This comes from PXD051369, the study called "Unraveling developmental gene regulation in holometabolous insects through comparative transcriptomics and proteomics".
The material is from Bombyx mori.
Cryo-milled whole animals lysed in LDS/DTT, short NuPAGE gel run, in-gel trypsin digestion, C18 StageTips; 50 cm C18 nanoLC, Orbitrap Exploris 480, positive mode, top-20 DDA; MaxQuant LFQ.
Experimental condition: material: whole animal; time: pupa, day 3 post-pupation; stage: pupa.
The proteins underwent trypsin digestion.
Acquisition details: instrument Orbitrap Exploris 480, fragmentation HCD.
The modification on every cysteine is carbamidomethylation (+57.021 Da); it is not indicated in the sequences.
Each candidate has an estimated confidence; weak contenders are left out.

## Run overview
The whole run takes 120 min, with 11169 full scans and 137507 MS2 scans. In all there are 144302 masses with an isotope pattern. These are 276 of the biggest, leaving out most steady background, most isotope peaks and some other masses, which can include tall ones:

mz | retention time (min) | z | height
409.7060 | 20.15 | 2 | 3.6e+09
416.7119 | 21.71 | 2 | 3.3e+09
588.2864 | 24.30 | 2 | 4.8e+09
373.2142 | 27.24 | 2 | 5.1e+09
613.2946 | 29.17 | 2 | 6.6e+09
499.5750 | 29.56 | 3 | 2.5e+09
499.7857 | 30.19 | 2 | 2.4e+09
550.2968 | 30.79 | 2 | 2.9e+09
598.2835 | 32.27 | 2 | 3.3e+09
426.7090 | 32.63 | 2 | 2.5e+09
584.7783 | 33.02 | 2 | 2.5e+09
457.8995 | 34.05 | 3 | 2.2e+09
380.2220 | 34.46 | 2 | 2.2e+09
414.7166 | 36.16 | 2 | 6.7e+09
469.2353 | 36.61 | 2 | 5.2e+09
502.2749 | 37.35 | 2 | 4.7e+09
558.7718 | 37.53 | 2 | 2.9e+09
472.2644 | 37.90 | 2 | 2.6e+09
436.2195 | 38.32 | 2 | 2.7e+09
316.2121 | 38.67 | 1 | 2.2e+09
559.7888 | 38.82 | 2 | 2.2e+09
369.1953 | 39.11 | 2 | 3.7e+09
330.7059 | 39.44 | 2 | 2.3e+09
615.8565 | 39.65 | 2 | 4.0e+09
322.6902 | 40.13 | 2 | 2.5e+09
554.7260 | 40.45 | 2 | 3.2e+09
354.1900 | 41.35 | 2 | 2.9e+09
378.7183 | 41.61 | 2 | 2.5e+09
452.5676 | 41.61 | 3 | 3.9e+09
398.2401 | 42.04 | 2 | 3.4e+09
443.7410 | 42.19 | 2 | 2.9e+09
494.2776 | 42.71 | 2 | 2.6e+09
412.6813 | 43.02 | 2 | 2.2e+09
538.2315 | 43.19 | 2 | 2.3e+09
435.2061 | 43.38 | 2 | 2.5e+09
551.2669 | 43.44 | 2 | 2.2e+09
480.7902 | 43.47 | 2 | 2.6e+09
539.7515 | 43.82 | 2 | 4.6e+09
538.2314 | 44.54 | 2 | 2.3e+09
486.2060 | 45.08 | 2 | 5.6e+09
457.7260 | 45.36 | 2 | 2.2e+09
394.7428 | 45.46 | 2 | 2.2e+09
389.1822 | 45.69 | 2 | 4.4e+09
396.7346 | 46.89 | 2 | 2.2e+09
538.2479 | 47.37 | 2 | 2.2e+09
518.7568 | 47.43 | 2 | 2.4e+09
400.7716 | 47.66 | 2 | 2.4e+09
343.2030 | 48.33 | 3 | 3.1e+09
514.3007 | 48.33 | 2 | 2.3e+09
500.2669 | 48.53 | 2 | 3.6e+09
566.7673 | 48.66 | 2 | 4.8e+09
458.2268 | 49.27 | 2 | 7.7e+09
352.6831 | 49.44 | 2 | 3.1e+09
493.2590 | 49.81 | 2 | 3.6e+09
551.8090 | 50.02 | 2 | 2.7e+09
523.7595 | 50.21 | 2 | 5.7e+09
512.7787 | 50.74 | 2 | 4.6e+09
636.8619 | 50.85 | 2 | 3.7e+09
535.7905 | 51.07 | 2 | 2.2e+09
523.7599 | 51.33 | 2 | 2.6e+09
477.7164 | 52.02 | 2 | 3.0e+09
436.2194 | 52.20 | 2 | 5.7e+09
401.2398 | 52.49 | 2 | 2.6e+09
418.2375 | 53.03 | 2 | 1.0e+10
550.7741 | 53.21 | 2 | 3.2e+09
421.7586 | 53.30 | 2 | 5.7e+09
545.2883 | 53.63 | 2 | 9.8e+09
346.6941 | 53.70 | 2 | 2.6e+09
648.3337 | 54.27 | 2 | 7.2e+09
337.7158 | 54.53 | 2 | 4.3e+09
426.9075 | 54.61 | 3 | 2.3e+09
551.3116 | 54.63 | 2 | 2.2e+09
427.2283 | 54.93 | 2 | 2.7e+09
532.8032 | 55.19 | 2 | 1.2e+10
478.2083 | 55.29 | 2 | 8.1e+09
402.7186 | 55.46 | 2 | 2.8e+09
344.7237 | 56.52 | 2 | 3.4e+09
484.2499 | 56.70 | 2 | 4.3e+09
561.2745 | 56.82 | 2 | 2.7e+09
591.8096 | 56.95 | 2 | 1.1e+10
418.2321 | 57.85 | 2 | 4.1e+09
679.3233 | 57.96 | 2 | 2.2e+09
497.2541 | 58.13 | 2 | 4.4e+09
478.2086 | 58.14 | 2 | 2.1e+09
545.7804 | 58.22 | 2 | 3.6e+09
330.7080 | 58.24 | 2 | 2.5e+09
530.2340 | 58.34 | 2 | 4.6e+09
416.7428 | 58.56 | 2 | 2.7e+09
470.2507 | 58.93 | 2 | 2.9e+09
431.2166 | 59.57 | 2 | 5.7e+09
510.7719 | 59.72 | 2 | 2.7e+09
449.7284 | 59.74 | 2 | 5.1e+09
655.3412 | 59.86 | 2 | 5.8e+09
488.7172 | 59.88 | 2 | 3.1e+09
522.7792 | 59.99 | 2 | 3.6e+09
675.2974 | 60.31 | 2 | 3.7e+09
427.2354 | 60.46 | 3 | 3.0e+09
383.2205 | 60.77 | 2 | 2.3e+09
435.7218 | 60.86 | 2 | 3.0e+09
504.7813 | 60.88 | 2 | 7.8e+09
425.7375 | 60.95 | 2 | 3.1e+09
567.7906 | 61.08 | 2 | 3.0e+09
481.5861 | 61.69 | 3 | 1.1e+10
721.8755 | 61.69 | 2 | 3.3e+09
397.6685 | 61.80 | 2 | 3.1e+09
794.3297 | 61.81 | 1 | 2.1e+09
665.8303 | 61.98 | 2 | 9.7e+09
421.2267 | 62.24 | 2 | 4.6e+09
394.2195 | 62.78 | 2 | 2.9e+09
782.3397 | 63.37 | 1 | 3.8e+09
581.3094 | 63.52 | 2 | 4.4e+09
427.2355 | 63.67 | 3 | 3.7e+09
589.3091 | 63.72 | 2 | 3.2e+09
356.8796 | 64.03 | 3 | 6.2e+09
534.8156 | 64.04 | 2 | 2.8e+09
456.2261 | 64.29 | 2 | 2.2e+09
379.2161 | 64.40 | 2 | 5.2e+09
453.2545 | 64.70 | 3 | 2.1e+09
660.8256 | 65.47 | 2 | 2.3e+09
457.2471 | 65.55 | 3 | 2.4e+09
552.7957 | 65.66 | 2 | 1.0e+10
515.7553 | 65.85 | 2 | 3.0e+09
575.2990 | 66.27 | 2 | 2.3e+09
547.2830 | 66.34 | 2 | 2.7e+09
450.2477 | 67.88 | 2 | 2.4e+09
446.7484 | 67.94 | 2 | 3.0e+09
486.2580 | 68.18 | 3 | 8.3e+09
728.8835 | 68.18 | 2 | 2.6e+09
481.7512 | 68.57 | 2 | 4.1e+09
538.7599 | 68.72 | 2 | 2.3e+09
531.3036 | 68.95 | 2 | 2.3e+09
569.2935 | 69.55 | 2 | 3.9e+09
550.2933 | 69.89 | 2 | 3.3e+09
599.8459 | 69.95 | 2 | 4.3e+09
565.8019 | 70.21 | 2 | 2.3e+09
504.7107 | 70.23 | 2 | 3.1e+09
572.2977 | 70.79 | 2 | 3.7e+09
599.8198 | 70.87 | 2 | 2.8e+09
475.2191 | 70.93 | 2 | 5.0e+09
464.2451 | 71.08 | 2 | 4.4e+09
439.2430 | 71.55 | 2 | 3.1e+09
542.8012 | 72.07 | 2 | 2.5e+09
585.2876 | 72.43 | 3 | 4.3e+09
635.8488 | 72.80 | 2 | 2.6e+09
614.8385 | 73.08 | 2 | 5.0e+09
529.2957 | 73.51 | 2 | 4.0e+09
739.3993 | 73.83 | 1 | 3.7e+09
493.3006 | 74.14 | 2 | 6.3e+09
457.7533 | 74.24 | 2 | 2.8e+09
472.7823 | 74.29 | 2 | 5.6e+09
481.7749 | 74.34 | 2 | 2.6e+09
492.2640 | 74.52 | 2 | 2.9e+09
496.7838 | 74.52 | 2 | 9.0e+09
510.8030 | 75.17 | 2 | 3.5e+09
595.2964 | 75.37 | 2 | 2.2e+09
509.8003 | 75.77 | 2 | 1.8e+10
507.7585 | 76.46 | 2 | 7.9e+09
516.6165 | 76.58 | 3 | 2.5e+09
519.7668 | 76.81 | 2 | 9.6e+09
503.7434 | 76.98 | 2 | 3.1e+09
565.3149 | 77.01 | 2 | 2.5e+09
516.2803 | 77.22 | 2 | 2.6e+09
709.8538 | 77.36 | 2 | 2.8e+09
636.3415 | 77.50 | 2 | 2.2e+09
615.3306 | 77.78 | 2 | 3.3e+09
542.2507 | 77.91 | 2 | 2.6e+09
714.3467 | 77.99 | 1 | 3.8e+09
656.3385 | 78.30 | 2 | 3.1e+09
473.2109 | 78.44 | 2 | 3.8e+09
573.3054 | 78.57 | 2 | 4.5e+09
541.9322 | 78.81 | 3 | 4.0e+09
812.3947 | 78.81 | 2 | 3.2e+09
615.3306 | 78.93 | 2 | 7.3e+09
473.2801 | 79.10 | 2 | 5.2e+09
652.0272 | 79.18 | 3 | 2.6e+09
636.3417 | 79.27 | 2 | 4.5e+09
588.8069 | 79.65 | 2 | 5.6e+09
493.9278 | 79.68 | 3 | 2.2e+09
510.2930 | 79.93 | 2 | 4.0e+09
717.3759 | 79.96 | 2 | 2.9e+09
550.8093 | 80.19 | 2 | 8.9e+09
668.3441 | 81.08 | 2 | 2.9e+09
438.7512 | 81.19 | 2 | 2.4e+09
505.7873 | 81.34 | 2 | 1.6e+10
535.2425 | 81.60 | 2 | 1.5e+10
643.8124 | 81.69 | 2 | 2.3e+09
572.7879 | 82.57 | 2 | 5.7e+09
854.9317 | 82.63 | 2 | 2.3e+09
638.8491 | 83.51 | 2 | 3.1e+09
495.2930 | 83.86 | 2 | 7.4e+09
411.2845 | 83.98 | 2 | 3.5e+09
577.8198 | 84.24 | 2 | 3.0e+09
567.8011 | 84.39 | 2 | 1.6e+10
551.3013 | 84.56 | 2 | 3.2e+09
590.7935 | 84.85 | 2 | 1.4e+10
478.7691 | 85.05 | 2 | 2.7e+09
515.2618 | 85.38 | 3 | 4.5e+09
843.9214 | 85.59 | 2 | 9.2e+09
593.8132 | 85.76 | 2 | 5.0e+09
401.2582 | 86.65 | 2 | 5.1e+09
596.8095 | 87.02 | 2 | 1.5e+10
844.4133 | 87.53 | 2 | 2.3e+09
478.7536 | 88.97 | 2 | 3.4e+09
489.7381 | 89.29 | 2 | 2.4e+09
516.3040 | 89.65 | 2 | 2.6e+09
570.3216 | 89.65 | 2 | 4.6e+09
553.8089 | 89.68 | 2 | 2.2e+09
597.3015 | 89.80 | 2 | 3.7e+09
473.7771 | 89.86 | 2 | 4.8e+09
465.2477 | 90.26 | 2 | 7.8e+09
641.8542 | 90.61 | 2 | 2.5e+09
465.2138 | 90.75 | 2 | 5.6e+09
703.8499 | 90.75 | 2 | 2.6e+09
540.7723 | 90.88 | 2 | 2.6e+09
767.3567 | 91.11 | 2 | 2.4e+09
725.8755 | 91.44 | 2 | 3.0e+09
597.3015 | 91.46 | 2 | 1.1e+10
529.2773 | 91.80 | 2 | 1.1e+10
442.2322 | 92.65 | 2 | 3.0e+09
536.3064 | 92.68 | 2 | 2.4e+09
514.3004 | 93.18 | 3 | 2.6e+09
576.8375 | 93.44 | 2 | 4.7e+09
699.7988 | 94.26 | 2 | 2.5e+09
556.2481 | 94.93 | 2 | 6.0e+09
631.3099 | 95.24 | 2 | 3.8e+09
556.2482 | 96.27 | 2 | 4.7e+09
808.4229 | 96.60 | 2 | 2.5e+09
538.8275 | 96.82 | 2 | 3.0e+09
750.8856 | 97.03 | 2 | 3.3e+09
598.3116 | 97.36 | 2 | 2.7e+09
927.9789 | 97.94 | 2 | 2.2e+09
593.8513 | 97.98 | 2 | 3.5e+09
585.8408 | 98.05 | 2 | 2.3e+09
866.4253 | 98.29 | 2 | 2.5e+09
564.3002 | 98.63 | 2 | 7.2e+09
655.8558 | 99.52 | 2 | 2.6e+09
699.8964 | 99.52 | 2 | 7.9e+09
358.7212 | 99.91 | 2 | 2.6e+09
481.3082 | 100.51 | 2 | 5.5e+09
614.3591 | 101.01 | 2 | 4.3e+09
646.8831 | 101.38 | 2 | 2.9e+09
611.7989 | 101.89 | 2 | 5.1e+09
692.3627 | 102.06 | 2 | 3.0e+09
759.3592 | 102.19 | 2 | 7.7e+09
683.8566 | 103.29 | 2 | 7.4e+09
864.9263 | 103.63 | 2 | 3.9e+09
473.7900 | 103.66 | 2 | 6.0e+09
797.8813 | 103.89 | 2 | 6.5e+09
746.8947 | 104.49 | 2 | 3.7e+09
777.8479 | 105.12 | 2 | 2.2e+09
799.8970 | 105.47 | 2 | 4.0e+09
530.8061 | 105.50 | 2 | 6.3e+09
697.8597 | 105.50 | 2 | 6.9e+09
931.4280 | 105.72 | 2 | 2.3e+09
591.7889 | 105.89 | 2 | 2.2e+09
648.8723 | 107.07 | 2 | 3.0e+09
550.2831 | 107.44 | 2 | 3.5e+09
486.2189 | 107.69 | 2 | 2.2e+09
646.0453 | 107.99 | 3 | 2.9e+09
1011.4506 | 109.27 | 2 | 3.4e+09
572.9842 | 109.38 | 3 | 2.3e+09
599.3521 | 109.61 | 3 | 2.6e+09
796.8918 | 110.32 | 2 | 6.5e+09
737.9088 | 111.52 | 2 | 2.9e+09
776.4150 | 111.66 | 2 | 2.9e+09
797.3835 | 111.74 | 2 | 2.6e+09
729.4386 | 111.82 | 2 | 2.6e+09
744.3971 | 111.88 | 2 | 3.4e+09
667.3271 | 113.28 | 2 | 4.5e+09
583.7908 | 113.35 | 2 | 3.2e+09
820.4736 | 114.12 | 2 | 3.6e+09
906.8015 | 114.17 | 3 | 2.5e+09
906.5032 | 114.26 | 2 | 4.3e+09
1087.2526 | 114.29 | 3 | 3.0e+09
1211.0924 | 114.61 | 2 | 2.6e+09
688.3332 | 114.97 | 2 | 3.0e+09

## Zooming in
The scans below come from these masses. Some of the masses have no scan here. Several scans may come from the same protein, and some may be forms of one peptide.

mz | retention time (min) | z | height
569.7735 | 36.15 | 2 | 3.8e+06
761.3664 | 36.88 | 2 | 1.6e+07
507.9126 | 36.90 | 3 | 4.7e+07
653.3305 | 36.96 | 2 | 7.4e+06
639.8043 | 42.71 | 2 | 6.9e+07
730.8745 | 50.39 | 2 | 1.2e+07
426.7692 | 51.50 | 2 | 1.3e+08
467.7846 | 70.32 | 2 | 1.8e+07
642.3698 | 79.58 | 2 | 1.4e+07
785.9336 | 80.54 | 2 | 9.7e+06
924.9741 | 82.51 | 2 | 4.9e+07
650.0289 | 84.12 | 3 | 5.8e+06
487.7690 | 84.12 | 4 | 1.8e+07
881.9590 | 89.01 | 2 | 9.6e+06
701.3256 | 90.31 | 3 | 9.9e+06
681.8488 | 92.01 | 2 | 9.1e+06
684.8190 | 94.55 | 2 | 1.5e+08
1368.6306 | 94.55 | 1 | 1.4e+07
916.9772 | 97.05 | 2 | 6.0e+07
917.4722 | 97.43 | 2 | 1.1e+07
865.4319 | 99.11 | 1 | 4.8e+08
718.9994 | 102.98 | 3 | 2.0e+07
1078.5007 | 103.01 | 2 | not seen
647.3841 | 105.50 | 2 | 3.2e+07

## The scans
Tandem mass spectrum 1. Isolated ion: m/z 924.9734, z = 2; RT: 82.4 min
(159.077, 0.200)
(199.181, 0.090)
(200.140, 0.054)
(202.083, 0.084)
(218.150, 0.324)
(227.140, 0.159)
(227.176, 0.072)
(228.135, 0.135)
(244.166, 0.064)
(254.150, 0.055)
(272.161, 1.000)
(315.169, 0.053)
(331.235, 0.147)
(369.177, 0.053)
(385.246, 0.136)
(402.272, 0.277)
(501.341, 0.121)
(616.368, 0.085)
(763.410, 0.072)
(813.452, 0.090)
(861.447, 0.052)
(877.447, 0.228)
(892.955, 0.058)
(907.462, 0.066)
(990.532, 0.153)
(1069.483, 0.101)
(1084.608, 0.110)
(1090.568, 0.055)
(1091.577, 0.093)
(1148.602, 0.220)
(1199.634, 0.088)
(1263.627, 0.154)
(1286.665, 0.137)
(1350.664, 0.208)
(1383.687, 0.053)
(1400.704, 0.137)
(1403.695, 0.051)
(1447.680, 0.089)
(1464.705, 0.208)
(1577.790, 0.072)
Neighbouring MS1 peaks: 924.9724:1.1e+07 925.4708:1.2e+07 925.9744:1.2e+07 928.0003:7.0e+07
Peaks accounted for: 159.077 b2 | 199.181 int(IL-28) | 200.140 y2-18 | 202.083 int(NS) | 218.150 y2 | 227.176 int(IL) | 228.135 int(LN) | 244.166 a3 | 254.150 b3-18 | 272.161 b3 | 315.169 int(LNS) | 331.235 y3 | 385.246 b4 | 402.272 y4 | 501.341 y5 | 616.368 y6 | 763.410 y7 | 813.452 y8-64 | 877.447 y8 | 990.532 y9 | 1084.608 y11-64 | 1091.577 y10 | 1148.602 y11 | 1199.634 y12-64 | 1263.627 y12 | 1286.665 y13-64 | 1350.664 y13 | 1383.687 b14-64 | 1400.704 y14-64 | 1447.680 b14 | 1464.705 y14 | 1577.790 y15
Interpretation: SAILNSDGTLNM[Oxidation]DVALAK (0.99)
Protein: Antennal binding protein (100134928, Q2F5L4)

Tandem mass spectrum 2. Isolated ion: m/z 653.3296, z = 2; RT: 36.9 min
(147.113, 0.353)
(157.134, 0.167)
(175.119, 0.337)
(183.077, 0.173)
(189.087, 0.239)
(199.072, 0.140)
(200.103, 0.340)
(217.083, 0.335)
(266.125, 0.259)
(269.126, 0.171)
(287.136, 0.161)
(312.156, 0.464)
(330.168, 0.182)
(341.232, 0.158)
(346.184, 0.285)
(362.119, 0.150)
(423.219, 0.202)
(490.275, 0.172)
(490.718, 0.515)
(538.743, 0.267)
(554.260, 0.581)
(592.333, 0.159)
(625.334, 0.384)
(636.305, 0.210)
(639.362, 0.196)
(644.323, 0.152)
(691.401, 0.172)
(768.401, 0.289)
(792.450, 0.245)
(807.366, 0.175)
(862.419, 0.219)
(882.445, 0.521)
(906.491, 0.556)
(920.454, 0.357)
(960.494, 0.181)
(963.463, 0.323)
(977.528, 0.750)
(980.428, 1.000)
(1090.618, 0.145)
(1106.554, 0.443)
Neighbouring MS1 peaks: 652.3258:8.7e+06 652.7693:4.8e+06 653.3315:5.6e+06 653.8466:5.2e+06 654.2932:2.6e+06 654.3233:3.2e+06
Peaks accounted for: 147.113 y1 | 183.077 b2-17 | 200.103 b2 | 269.126 b3-18 | 287.136 b3 | 644.323 precursor-18(2+) | 807.366 y6 | 920.454 y7 | 1106.554 y9
Interpretation: AQSVLEQCKDK (0.99)
Protein: Antennal binding protein (100134928, Q2F5L4)

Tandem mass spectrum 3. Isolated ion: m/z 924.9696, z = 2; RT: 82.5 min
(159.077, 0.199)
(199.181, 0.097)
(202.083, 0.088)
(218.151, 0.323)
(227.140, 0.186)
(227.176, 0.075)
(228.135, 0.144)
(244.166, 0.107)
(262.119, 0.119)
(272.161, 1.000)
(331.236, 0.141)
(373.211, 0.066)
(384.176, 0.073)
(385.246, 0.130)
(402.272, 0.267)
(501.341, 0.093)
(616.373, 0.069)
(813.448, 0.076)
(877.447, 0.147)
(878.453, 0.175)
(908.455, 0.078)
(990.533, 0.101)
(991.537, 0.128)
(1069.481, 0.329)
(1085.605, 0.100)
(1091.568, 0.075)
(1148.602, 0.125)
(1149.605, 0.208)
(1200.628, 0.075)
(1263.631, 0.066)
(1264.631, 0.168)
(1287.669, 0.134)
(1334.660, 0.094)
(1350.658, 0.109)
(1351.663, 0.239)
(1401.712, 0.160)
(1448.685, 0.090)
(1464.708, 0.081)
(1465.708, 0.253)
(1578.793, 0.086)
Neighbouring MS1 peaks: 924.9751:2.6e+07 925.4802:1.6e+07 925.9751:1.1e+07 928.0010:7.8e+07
Same precursor as scan 1 and at about the same time. Recurring here: scan 1's y5, y6, y8, y9, y11, y12, y13 and y14.
Peaks accounted for: 159.077 b2 | 199.181 int(IL-28) | 202.083 int(NS) | 218.151 y2 | 227.176 int(IL) | 228.135 int(LN) | 244.166 a3 | 272.161 b3 | 331.236 y3 | 385.246 b4 | 402.272 y4 | 501.341 y5 | 616.373 y6 | 813.448 y8-64 | 877.447 y8 | 990.533 y9 | 1148.602 y11 | 1263.631 y12 | 1350.658 y13 | 1464.708 y14
Interpretation: SAILNSDGTLNM[Oxidation]DVALAK (0.99)
Protein: Antennal binding protein (100134928, Q2F5L4)

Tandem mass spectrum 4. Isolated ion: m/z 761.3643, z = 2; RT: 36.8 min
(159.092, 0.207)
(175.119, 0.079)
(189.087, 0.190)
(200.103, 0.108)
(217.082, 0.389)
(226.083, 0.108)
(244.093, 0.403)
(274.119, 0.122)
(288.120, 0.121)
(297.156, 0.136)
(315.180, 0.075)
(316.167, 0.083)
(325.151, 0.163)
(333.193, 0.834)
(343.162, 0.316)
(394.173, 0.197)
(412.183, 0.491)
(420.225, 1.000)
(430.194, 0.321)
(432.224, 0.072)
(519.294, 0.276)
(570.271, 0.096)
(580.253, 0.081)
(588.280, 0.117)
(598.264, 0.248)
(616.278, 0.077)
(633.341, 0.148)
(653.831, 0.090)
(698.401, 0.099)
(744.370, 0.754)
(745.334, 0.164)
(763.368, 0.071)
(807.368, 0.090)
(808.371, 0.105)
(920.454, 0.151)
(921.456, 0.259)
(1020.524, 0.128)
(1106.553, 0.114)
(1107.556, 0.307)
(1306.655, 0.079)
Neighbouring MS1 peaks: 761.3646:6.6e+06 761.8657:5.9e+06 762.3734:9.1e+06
Relative to scan 2, the neutral mass is about 216.07 Da heavier. Recurring here: that scan's y6, y7 and y9.
Peaks accounted for: 189.087 a2 | 217.082 b2 | 288.120 b3 | 807.368 y6 | 920.454 y7 | 1106.553 y9
Interpretation: SEAQSVLEQCKDK (0.90)
Protein: Antennal binding protein (100134928, Q2F5L4)

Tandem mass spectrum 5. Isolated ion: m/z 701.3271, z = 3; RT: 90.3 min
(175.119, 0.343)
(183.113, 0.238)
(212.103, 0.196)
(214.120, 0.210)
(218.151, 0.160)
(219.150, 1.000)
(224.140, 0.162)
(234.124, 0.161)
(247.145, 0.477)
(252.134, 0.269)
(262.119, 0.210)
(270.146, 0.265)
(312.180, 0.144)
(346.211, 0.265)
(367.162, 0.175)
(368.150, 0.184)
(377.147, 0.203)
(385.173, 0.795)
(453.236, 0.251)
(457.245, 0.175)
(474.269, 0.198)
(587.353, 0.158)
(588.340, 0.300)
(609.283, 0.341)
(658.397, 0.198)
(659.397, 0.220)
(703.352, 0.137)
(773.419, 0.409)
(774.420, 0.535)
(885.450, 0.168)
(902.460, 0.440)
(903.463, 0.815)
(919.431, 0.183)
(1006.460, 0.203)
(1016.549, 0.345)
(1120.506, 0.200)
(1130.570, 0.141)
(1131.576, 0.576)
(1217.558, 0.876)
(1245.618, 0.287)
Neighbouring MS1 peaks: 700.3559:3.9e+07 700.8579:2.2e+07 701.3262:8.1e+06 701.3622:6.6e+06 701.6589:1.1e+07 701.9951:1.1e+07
Peaks accounted for: 175.119 y1 | 219.150 a2 | 247.145 b2 | 312.180 y2 | 346.211 b3 | 377.147 int(NFD) | 609.283 y10(2+) | 703.352 y5 | 919.431 y7 | 1006.460 y8 | 1120.506 y9 | 1217.558 y10
Interpretation: FVVNFDYPNSSEDYIHR (0.99)
Protein: RNA helicase (A0A8R1WKE7)

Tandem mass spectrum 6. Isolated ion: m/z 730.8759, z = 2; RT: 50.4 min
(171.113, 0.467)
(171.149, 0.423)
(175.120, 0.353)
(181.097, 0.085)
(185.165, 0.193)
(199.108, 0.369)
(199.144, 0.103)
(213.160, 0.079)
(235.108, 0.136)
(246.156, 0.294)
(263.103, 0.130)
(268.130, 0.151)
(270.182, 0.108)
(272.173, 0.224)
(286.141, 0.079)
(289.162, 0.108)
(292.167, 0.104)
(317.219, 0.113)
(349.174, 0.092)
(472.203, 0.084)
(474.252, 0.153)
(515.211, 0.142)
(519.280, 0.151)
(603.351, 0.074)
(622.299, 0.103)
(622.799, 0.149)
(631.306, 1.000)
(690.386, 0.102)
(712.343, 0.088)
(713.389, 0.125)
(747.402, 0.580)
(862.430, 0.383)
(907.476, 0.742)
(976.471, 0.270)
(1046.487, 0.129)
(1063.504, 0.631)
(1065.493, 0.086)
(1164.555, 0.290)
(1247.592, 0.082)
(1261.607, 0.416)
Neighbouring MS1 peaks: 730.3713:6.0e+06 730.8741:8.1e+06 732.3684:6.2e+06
Peaks accounted for: 175.120 y1 | 235.108 a2 | 246.156 y2 | 263.103 b2 | 907.476 y8
Interpretation: DFYKPHVNVDAR (0.90)
Protein: RNA helicase (A0A8R1WKE7)

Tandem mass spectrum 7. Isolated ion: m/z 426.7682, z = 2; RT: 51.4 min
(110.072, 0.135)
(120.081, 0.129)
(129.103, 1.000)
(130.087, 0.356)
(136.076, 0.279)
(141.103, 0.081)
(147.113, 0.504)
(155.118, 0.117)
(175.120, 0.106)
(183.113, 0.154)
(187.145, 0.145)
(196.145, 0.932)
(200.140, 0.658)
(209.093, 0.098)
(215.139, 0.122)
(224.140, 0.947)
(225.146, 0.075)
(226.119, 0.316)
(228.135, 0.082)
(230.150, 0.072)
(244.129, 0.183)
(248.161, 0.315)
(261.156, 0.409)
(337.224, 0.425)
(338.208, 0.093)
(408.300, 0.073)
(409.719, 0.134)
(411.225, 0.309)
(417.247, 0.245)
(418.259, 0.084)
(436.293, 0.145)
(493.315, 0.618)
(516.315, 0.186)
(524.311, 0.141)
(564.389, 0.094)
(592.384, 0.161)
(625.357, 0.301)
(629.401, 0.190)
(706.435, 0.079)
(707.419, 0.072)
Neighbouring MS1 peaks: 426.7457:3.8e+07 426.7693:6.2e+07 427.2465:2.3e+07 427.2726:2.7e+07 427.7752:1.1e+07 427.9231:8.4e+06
Peaks accounted for: 129.103 y1-18 | 130.087 y1-17 | 147.113 y1 | 244.129 y2-17 | 261.156 y2 | 408.300 a4 | 417.247 y4 | 418.259 precursor-17(2+) | 436.293 b4 | 493.315 b5 | 564.389 a6 | 592.384 b6
Interpretation: KLPPGVNK (0.95)
Protein: Antennal binding protein (100134928, Q2F5L4)

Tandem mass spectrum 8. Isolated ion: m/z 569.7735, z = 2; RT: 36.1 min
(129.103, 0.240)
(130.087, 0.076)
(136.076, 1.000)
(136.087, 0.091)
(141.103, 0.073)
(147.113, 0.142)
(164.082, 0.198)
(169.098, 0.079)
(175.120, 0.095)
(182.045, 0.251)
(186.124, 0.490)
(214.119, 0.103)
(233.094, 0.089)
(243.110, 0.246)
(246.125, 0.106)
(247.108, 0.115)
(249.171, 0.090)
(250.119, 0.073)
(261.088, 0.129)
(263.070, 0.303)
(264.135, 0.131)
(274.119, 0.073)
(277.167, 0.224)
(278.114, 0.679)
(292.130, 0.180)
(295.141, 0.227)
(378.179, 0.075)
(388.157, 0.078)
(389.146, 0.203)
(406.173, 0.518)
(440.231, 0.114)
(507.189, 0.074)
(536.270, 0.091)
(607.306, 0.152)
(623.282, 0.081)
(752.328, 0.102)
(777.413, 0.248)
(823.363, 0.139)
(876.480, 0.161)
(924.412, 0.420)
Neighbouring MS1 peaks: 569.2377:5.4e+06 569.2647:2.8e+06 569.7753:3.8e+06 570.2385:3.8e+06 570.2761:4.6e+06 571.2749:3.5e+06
Peaks accounted for: 129.103 y1-18 | 130.087 y1-17 | 147.113 y1 | 186.124 y2-18 | 263.070 b2 | 536.270 y6 | 607.306 y7 | 777.413 y9 | 876.480 y10
Interpretation: DM[Oxidation]VGIASTGSGK (0.90)
Protein: RNA helicase (A0A8R1WKE7)
Likely co-fragmented peptide: NVTAEEMTSR, charge 2, m/z 569.26; its peaks: 175.120 y1 | 214.119 b2 | 623.282 y5 | 752.328 y6 | 823.363 y7 | 924.412 y8

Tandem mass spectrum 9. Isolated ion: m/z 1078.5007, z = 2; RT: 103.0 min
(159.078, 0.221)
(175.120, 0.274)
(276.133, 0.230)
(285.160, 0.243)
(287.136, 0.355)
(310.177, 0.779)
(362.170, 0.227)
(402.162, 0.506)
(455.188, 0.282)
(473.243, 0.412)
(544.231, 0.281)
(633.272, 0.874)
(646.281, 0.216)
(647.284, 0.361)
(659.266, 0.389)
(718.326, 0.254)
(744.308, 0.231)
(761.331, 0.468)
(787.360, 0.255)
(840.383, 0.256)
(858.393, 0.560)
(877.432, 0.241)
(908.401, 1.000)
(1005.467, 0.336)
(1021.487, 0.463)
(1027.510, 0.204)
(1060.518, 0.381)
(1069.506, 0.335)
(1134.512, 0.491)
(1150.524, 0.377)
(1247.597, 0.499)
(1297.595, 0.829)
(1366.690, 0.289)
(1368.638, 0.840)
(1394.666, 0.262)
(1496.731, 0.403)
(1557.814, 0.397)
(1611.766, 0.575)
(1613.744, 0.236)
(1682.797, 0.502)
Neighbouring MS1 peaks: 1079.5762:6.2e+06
Peaks accounted for: 159.078 b2 | 276.133 int(FQ) | 287.136 b3 | 310.177 y2 | 402.162 b4 | 455.188 b5-18 | 473.243 y3 | 544.231 b6 | 633.272 y4 | 659.266 b7 | 744.308 y5-17 | 761.331 y5 | 787.360 b8 | 840.383 b9-18 | 858.393 b9 | 908.401 y6 | 1005.467 b10 | 1021.487 y7 | 1134.512 b11 | 1150.524 y8 | 1247.597 b12 | 1297.595 y9 | 1368.638 y10 | 1394.666 b13 | 1496.731 y11 | 1611.766 y12 | 1682.797 y13
Interpretation: TGQDAADKAFEIFQCYYK isolated at M+1 (0.99)
Protein: Antennal binding protein (100134928, Q2F5L4)

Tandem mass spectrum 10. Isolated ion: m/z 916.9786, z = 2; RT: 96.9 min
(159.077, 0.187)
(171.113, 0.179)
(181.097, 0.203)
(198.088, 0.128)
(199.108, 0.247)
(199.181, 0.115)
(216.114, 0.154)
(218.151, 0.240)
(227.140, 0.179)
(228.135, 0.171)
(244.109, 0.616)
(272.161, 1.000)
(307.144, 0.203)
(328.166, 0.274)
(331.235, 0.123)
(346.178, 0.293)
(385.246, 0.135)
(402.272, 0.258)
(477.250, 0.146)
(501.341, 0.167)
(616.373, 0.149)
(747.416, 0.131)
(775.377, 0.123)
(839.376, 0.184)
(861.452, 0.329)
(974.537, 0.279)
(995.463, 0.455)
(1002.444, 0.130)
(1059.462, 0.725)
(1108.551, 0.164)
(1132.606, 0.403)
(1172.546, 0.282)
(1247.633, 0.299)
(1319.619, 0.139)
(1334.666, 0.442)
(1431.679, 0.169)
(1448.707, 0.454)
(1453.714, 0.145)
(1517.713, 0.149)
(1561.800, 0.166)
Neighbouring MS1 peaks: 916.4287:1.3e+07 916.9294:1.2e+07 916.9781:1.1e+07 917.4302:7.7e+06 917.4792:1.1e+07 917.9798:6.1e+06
Against scan 3, this peptide measures about 15.98 Da lighter. Recurring here: scan 3's b2, b3, b4, y2, y3, y4, y5 and y6. Shifted by that mass: scan 3's y8 to 861.452, y9 to 974.537, y11 to 1132.606, y12 to 1247.633, y13 to 1334.666.
Peaks accounted for: 159.077 b2 | 171.113 int(VA) | 218.151 y2 | 228.135 int(LN) | 272.161 b3 | 331.235 y3 | 385.246 b4 | 402.272 y4 | 501.341 y5 | 616.373 y6 | 747.416 y7 | 861.452 y8 | 974.537 y9 | 1132.606 y11 | 1247.633 y12 | 1334.666 y13 | 1431.679 b14 | 1448.707 y14 | 1561.800 y15
Interpretation: SAILNSDGTLNMDVALAK (0.99)
Protein: Antennal binding protein (100134928, Q2F5L4)
Likely co-fragmented peptide: GWAPTFIGYSM[Oxidation]QGLCK, charge 2, m/z 916.43; its peaks: 244.109 b2 | 307.144 y2 | 477.250 y4 | 839.376 y7 | 1002.444 y8 | 1059.462 y9 | 1172.546 y10 | 1319.619 y11 | 1517.713 y13

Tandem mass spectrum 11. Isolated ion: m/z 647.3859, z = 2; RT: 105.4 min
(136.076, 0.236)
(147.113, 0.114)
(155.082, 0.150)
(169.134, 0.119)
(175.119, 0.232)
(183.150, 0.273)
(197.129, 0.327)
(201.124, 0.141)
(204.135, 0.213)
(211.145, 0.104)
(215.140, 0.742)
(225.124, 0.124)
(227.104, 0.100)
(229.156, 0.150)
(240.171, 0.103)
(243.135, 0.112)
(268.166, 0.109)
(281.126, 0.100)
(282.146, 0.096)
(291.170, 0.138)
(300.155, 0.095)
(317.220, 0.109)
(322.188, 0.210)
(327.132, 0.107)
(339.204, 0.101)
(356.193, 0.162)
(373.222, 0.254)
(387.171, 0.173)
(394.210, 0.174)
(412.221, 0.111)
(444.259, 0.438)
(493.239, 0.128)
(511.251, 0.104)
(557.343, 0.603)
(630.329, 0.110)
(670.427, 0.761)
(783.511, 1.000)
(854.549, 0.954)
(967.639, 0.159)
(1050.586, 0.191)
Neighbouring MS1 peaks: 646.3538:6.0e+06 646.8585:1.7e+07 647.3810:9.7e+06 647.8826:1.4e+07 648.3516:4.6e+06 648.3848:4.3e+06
Peaks accounted for: 155.082 int(GP) | 175.119 y1 | 183.150 int(PI-28) | 211.145 int(PI) | 268.166 int(GPI) | 327.132 b4 | 339.204 int(GPIA) | 356.193 y3-17 | 373.222 y3 | 444.259 y4 | 493.239 b6-18 | 511.251 b6 | 557.343 y5 | 670.427 y6 | 783.511 y7 | 854.549 y8 | 967.639 y9
Interpretation: GDGPIALILAPTR (0.90)
Protein: RNA helicase (A0A8R1WKE7)

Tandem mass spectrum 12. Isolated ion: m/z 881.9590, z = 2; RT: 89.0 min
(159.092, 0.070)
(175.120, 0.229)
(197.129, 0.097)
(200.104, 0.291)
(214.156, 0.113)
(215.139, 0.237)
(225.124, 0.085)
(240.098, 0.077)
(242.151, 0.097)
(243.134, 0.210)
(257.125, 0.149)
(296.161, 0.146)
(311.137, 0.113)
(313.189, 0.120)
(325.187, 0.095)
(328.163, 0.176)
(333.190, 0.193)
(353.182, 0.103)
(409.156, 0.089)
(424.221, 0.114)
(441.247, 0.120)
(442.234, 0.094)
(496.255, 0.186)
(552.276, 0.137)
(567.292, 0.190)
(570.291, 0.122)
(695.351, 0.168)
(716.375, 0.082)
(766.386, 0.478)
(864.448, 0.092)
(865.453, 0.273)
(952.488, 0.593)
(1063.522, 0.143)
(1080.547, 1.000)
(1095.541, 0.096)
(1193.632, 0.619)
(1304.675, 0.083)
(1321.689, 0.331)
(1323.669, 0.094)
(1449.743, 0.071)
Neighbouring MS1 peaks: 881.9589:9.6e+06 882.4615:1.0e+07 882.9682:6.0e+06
Peaks accounted for: 175.120 y1 | 200.104 int(AQ) | 214.156 int(QI-28) | 215.139 a2 | 225.124 b2-18 | 242.151 int(QI) | 243.134 b2 | 257.125 int(QQ) | 296.161 b3-18 | 313.189 int(LAQ) | 328.163 int(AQQ) | 333.190 y3 | 424.221 b4-18 | 441.247 int(LAQQ) | 442.234 b4 | 496.255 y4 | 552.276 b5-18 | 567.292 y5 | 570.291 b5 | 695.351 y6 | 716.375 y13-18(2+) | 766.386 y7 | 865.453 y8 | 952.488 y9 | 1063.522 y10-17 | 1080.547 y10 | 1193.632 y11 | 1304.675 y12-17 | 1321.689 y12 | 1449.743 y13
Interpretation: ELAQQIQSVAQAYSAR (0.99)
Protein: RNA helicase (A0A8R1WKE7)

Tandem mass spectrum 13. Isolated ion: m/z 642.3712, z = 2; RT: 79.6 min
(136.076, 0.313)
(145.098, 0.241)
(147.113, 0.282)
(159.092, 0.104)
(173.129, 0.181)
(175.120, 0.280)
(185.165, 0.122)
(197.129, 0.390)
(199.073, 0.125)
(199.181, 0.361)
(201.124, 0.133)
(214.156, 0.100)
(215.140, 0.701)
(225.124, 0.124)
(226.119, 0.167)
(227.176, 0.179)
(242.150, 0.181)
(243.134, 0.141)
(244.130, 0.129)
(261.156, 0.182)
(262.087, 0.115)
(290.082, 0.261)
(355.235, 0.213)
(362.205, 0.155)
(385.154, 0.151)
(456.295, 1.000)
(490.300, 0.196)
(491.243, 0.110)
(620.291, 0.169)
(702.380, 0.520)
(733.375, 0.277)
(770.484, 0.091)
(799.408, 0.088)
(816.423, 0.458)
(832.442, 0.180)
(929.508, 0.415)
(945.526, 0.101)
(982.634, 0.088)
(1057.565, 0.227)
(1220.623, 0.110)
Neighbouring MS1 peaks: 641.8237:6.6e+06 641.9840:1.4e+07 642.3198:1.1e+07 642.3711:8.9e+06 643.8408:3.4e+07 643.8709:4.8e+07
Peaks accounted for: 175.120 y1 | 199.181 a2 | 227.176 b2 | 355.235 b3 | 490.300 y4 | 702.380 y6 | 816.423 y7 | 929.508 y8 | 1057.565 y9
Interpretation: LLQINPDITTR (0.99)
Protein: Thioredoxin domain-containing protein (A0A8R1WLF6)
Likely co-fragmented peptide: EICEFGDKLVLEETNK, charge 3, m/z 641.98; its peaks: 147.113 y1 | 243.134 b2 | 261.156 y2 | 362.205 y3 | 620.291 y5 | 733.375 y6 | 832.442 y7 | 945.526 y8

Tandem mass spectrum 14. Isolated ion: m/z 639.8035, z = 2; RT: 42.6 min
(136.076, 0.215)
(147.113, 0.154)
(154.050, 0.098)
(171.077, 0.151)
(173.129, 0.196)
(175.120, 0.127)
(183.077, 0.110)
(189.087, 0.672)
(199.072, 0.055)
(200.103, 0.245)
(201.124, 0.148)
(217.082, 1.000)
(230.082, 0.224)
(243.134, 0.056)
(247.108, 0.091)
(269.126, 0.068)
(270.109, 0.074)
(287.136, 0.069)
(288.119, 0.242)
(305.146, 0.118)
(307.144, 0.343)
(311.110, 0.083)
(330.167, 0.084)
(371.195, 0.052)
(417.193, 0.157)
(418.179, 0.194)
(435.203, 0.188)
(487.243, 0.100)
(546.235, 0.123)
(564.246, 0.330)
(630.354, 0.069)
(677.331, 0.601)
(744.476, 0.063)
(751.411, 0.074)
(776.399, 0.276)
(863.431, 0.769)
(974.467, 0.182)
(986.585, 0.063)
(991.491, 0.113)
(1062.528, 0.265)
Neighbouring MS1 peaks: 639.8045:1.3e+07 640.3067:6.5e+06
Against scan 4, the neutral mass is about 243.12 Da lighter. The peaks in common include that scan's b2 and b3. Shifted by that mass: scan 4's y6 to 564.246 (y4 here), y7 to 677.331 (y5 here), y9 to 863.431 (y7 here).
Peaks accounted for: 147.113 y1 | 189.087 a2 | 199.072 b2-18 | 200.103 int(AQ) | 217.082 b2 | 243.134 int(LE) | 269.126 int(AQS-18) | 270.109 b3-18 | 287.136 int(AQS) | 288.119 b3 | 307.144 y2 | 330.167 y5-18(2+) | 371.195 int(LEQ) | 417.193 y3-18 | 418.179 y3-17 | 435.203 y3 | 487.243 y8-18(2+) | 546.235 y4-18 | 564.246 y4 | 677.331 y5 | 776.399 y6 | 863.431 y7 | 974.467 y8-17 | 991.491 y8 | 1062.528 y9
Interpretation: SEAQSVLEQCK (0.99)
Protein: Antennal binding protein (100134928, Q2F5L4)

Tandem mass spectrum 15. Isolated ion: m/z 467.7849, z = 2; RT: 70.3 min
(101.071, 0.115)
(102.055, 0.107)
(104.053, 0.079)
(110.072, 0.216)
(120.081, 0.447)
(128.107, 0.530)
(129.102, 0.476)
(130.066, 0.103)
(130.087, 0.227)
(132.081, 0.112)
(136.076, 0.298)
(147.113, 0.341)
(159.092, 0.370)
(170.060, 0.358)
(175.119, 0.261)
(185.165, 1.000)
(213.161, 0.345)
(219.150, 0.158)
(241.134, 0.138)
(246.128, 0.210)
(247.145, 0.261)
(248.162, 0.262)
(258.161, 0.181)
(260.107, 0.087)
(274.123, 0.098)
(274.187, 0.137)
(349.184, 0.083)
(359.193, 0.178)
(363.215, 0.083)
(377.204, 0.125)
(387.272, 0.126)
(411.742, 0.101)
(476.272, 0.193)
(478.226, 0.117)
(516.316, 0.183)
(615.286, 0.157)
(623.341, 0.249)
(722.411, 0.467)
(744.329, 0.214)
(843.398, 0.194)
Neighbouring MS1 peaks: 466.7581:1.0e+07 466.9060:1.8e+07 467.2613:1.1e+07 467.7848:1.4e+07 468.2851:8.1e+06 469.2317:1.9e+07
Peaks accounted for: 102.055 E immonium | 120.081 F immonium | 129.102 y1-18 | 130.087 y1-17 | 147.113 y1 | 185.165 a2 | 213.161 b2 | 219.150 int(VF-28) | 247.145 int(VF) | 248.162 y2 | 359.193 y3-18 | 377.204 y3 | 476.272 y4 | 623.341 y5 | 722.411 y6
Interpretation: VIVFVETK (0.99)
Protein: RNA helicase (A0A8R1WKE7)

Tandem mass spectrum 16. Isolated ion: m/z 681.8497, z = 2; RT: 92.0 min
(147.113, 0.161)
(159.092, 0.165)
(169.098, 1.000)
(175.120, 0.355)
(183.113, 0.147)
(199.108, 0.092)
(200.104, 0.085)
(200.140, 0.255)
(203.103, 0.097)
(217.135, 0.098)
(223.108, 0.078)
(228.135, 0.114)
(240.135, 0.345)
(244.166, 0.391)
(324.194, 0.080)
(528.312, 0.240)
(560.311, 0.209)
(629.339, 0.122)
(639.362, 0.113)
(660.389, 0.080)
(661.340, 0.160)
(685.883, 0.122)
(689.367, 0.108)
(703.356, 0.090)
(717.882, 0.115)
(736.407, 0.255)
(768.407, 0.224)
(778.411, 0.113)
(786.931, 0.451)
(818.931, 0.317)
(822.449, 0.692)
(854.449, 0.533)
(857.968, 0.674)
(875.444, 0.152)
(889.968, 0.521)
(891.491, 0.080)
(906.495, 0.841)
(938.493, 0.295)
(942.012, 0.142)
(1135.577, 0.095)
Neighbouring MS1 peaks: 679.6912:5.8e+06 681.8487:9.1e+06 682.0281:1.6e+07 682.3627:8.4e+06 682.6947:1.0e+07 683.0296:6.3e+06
Peaks accounted for: 147.113 y1 | 159.092 W immonium | 200.140 a2 | 228.135 b2 | 244.166 y2 | 324.194 b3-17 | 689.367 y6 | 768.407 b7-64 | 875.444 y7 | 1135.577 y9
Interpretation: QVLM[Oxidation]WSATWPK (0.90)
Protein: RNA helicase (A0A8R1WKE7)

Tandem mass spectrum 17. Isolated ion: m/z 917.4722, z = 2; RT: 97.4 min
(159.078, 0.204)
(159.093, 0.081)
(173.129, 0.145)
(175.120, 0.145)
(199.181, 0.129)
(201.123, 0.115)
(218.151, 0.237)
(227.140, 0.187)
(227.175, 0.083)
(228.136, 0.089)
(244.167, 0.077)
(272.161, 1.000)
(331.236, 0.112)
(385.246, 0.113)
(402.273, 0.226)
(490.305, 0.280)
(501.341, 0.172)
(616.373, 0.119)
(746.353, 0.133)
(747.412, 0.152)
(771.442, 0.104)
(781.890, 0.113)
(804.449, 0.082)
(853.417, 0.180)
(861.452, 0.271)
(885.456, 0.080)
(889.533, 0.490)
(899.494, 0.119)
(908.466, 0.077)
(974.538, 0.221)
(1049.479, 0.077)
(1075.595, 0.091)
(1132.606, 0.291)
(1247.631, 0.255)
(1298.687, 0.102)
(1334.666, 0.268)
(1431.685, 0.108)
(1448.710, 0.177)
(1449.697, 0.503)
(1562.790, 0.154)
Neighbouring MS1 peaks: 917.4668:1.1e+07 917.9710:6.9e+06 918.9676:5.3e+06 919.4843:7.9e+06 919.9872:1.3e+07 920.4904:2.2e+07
Against scan 10, the neutral mass is about 0.99 Da heavier. The peaks in common include that scan's y5, y6, y7, y8, y9, y11, y12 and y13. Shifted by that mass: that scan's y14 to 1449.697, y15 to 1562.790.
Peaks accounted for: 159.078 b2 | 199.181 int(IL-28) | 201.123 y2-17 | 218.151 y2 | 227.175 int(IL) | 228.136 int(LN) | 244.167 a3 | 272.161 b3 | 331.236 y3 | 385.246 b4 | 402.273 y4 | 501.341 y5 | 616.373 y6 | 747.412 y7 | 781.890 y15(2+) | 861.452 y8 | 908.466 precursor-18(2+) | 974.538 y9 | 1075.595 y10 | 1132.606 y11 | 1247.631 y12 | 1334.666 y13 | 1431.685 y14-18 | 1449.697 y14 | 1562.790 y15
Interpretation: SAILN[Deamidated]SDGTLNMDVALAK (0.95)
Protein: Antennal binding protein (100134928, Q2F5L4)

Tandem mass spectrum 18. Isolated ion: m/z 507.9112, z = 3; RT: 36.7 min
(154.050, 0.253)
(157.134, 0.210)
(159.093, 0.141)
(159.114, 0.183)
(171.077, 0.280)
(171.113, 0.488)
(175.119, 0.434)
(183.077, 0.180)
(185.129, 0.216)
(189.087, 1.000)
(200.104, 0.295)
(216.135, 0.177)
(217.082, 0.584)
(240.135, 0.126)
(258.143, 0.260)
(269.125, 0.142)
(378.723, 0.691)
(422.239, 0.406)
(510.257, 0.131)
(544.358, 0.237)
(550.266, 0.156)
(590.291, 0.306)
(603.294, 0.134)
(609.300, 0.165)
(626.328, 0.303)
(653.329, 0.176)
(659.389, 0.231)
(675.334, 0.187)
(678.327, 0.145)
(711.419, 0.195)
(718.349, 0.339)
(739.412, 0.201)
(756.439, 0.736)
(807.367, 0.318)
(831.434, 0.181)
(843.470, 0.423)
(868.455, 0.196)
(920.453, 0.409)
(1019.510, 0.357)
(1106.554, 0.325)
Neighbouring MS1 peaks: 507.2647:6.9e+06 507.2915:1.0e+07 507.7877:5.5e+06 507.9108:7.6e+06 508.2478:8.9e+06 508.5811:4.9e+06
The same neutral mass as scan 4, at another charge and at about the same time. Shared peaks include that scan's b2, y6, y7 and y9.
Peaks accounted for: 189.087 a2 | 217.082 b2 | 550.266 y4 | 609.300 y10-17(2+) | 653.329 y11(2+) | 678.327 y5 | 807.367 y6 | 920.453 y7 | 1106.554 y9
Interpretation: SEAQSVLEQCKDK (0.99)
Protein: Antennal binding protein (100134928, Q2F5L4)

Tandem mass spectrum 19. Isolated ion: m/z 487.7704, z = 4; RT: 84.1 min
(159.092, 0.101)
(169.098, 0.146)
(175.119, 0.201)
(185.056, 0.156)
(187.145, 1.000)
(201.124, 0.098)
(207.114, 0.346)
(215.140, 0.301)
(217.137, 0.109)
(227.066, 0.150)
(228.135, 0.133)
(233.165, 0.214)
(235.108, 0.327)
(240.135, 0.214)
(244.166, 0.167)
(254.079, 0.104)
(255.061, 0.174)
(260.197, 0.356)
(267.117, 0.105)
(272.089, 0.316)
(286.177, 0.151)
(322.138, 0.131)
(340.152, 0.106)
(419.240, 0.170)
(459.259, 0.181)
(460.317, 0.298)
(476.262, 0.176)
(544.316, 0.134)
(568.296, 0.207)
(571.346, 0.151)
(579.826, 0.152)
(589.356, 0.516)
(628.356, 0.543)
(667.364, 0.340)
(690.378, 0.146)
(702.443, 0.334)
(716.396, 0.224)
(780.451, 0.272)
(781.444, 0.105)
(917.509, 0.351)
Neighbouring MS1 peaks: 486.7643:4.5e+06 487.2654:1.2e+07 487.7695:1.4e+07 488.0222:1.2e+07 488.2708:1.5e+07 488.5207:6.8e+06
Peaks accounted for: 169.098 int(PA) | 175.119 y1 | 187.145 a2 | 207.114 int(AY-28) | 215.140 b2 | 235.108 int(AY) | 240.135 int(PAA) | 286.177 b3 | 419.240 y11(3+) | 459.259 y7(2+) | 476.262 int(PAAVH) | 544.316 y9(2+) | 568.296 y4 | 579.826 y10(2+) | 628.356 y11(2+) | 667.364 y5 | 780.451 y6 | 917.509 y7
Interpretation: TLAYMLPAAVHIVHQQR (0.99)
Protein: RNA helicase (A0A8R1WKE7)

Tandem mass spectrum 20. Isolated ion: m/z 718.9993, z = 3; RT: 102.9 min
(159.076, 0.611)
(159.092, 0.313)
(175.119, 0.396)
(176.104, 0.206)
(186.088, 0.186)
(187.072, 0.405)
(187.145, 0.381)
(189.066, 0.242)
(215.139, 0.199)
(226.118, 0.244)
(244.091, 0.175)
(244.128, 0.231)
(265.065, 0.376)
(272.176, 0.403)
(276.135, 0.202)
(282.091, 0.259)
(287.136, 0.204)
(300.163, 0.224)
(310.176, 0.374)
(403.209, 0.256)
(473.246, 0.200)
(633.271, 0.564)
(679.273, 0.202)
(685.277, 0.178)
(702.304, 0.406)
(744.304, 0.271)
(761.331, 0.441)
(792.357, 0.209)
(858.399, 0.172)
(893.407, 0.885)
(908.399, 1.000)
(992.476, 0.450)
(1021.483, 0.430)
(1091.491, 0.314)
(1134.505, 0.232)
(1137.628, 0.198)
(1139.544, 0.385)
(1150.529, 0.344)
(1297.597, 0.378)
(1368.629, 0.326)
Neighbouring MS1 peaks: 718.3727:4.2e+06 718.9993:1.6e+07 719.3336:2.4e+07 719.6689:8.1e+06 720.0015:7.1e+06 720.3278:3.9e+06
Peaks accounted for: 159.076 b2 | 186.088 int(GQ) | 187.072 int(DA) | 244.091 int(QD) | 244.128 int(DK) | 276.135 int(FQ) | 287.136 b3 | 310.176 y2 | 473.246 y3 | 633.271 y4 | 744.304 y5-17 | 761.331 y5 | 858.399 b9 | 908.399 y6 | 1021.483 y7 | 1134.505 b11 | 1150.529 y8 | 1297.597 y9 | 1368.629 y10
Interpretation: TGQDAADKAFEIFQCYYK (0.99)
Protein: Antennal binding protein (100134928, Q2F5L4)

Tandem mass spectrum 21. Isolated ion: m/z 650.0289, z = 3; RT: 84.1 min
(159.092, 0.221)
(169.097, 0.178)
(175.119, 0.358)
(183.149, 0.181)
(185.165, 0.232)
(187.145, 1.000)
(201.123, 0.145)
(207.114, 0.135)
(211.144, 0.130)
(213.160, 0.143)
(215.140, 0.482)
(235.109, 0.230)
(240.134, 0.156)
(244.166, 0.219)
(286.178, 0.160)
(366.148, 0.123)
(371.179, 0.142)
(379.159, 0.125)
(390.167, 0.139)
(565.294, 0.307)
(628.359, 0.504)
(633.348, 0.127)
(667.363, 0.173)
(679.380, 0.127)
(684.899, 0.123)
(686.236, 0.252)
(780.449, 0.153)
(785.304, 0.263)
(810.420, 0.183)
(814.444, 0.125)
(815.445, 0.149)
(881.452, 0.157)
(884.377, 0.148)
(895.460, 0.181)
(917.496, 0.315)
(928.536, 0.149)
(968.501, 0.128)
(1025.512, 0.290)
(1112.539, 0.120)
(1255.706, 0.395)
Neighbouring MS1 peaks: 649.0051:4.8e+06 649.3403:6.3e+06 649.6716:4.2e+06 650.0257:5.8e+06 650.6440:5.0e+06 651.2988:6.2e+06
The same neutral mass as scan 19, at another charge and at about the same time. Shared peaks include that scan's b2, b3, y1, y5, y6 and y11(2+).
Peaks accounted for: 169.097 int(PA) | 175.119 y1 | 183.149 int(LP-28) | 185.165 int(IV-28) | 187.145 a2 | 207.114 int(AY-28) | 211.144 int(LP) | 213.160 int(IV) | 215.140 b2 | 235.109 int(AY) | 240.134 int(PAA) | 286.178 b3 | 366.148 int(AYM) | 628.359 y11(2+) | 667.363 y5 | 684.899 y12(2+) | 780.449 y6 | 814.444 b15-18(2+) | 1255.706 y11
Interpretation: TLAYMLPAAVHIVHQQR (0.90)
Protein: RNA helicase (A0A8R1WKE7)

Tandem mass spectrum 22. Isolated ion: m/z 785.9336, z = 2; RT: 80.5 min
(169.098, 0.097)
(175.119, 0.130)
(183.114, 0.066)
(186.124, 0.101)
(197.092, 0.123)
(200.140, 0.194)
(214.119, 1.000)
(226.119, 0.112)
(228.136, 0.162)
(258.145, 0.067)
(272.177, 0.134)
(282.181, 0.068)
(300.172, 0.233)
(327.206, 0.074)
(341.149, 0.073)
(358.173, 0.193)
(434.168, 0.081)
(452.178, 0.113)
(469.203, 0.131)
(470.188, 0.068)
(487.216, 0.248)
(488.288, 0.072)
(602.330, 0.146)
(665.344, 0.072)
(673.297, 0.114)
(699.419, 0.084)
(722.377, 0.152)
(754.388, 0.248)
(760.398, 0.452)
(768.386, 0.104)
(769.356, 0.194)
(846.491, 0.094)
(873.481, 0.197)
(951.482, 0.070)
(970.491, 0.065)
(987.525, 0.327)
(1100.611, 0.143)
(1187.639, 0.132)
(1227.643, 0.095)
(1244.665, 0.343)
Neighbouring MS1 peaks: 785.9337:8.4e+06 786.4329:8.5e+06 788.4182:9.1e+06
Peaks accounted for: 186.124 a2 | 197.092 b2-17 | 200.140 int(NI-28) | 214.119 b2 | 228.136 int(NI) | 258.145 int(IGS) | 327.206 b3 | 488.288 y4 | 602.330 y5 | 760.398 y7 | 873.481 y8 | 970.491 y9-17 | 987.525 y9 | 1100.611 y10 | 1187.639 y11 | 1227.643 y12-17 | 1244.665 y12
Interpretation: VNIGSLNLSANNNIK (0.99)
Protein: RNA helicase (A0A8R1WKE7)

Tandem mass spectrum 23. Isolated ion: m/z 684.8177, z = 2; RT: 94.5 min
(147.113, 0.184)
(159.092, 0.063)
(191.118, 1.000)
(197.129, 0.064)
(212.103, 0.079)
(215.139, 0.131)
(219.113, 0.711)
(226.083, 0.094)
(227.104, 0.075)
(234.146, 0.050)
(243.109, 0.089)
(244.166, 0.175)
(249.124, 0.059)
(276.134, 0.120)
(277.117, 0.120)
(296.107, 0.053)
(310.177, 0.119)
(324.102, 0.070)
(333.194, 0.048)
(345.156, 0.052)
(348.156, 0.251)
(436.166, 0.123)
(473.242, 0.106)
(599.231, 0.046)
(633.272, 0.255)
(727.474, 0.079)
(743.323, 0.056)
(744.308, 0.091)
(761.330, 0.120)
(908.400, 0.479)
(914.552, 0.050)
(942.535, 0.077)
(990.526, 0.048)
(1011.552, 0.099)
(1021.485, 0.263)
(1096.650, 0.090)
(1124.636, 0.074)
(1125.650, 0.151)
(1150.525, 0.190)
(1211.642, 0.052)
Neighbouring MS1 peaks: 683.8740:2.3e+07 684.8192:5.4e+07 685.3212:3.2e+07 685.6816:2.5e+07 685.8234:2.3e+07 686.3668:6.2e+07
Compared with scan 20, this peptide measures about 786.36 Da lighter. Shared peaks include scan 20's y2, y3, y4, y5, y6, y7 and y8. Moved by the same mass: that scan's b11 to 348.156 (b3 here).
Peaks accounted for: 147.113 y1 | 191.118 a2 | 219.113 b2 | 249.124 int(FE-28) | 276.134 int(FQ) | 277.117 int(FE) | 296.107 int(CY-28) | 310.177 y2 | 324.102 int(CY) | 348.156 b3 | 436.166 int(FQC) | 473.242 y3 | 599.231 int(FQCY) | 633.272 y4 | 744.308 y5-17 | 761.330 y5 | 908.400 y6 | 1021.485 y7 | 1150.525 y8
Interpretation: AFEIFQCYYK (0.99)
Protein: Antennal binding protein (100134928, Q2F5L4)

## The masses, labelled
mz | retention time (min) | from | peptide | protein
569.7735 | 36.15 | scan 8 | DM[Oxidation]VGIASTGSGK | RNA helicase (A0A8R1WKE7)
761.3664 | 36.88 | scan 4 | SEAQSVLEQCKDK | Antennal binding protein (Q2F5L4)
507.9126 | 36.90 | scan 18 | SEAQSVLEQCKDK | Antennal binding protein (Q2F5L4)
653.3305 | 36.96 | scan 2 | AQSVLEQCKDK | Antennal binding protein (Q2F5L4)
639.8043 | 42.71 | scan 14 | SEAQSVLEQCK | Antennal binding protein (Q2F5L4)
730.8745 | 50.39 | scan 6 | DFYKPHVNVDAR | RNA helicase (A0A8R1WKE7)
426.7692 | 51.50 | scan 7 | KLPPGVNK | Antennal binding protein (Q2F5L4)
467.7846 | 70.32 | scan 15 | VIVFVETK | RNA helicase (A0A8R1WKE7)
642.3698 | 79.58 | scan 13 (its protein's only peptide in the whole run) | LLQINPDITTR | Thioredoxin domain-containing protein (A0A8R1WLF6) (rests on one peptide)
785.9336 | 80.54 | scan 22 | VNIGSLNLSANNNIK | RNA helicase (A0A8R1WKE7)
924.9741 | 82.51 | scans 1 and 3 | SAILNSDGTLNM[Oxidation]DVALAK | Antennal binding protein (Q2F5L4)
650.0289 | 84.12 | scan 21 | TLAYMLPAAVHIVHQQR | RNA helicase (A0A8R1WKE7)
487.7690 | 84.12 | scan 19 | TLAYMLPAAVHIVHQQR | RNA helicase (A0A8R1WKE7)
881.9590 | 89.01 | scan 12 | ELAQQIQSVAQAYSAR | RNA helicase (A0A8R1WKE7)
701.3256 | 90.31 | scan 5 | FVVNFDYPNSSEDYIHR | RNA helicase (A0A8R1WKE7)
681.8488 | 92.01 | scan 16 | QVLM[Oxidation]WSATWPK | RNA helicase (A0A8R1WKE7)
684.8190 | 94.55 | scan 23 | AFEIFQCYYK | Antennal binding protein (Q2F5L4)
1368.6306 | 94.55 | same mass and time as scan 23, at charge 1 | AFEIFQCYYK | Antennal binding protein (Q2F5L4)
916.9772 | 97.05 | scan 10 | SAILNSDGTLNMDVALAK | Antennal binding protein (Q2F5L4)
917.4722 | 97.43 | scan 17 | SAILN[Deamidated]SDGTLNMDVALAK | Antennal binding protein (Q2F5L4)
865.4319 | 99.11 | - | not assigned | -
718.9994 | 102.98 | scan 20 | TGQDAADKAFEIFQCYYK | Antennal binding protein (Q2F5L4)
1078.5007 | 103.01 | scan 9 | TGQDAADKAFEIFQCYYK isolated at M+1 | Antennal binding protein (Q2F5L4)
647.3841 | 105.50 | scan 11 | GDGPIALILAPTR | RNA helicase (A0A8R1WKE7)

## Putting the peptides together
- Scans 1, 2, 3, 4, 7, 9, 10, 14, 17, 18, 20 and 23: 7 peptides of Antennal binding protein (100134928, Q2F5L4). These scans cover residues 77-132 of its 140 residues.
- Scans 5, 6, 8, 11, 12, 15, 16, 19, 21 and 22: 9 peptides of RNA helicase (A0A8R1WKE7). These scans cover residues 195-206, 272-300, 304-332, 413-423, 439-453, 483-490 and 551-567 of its 823 residues.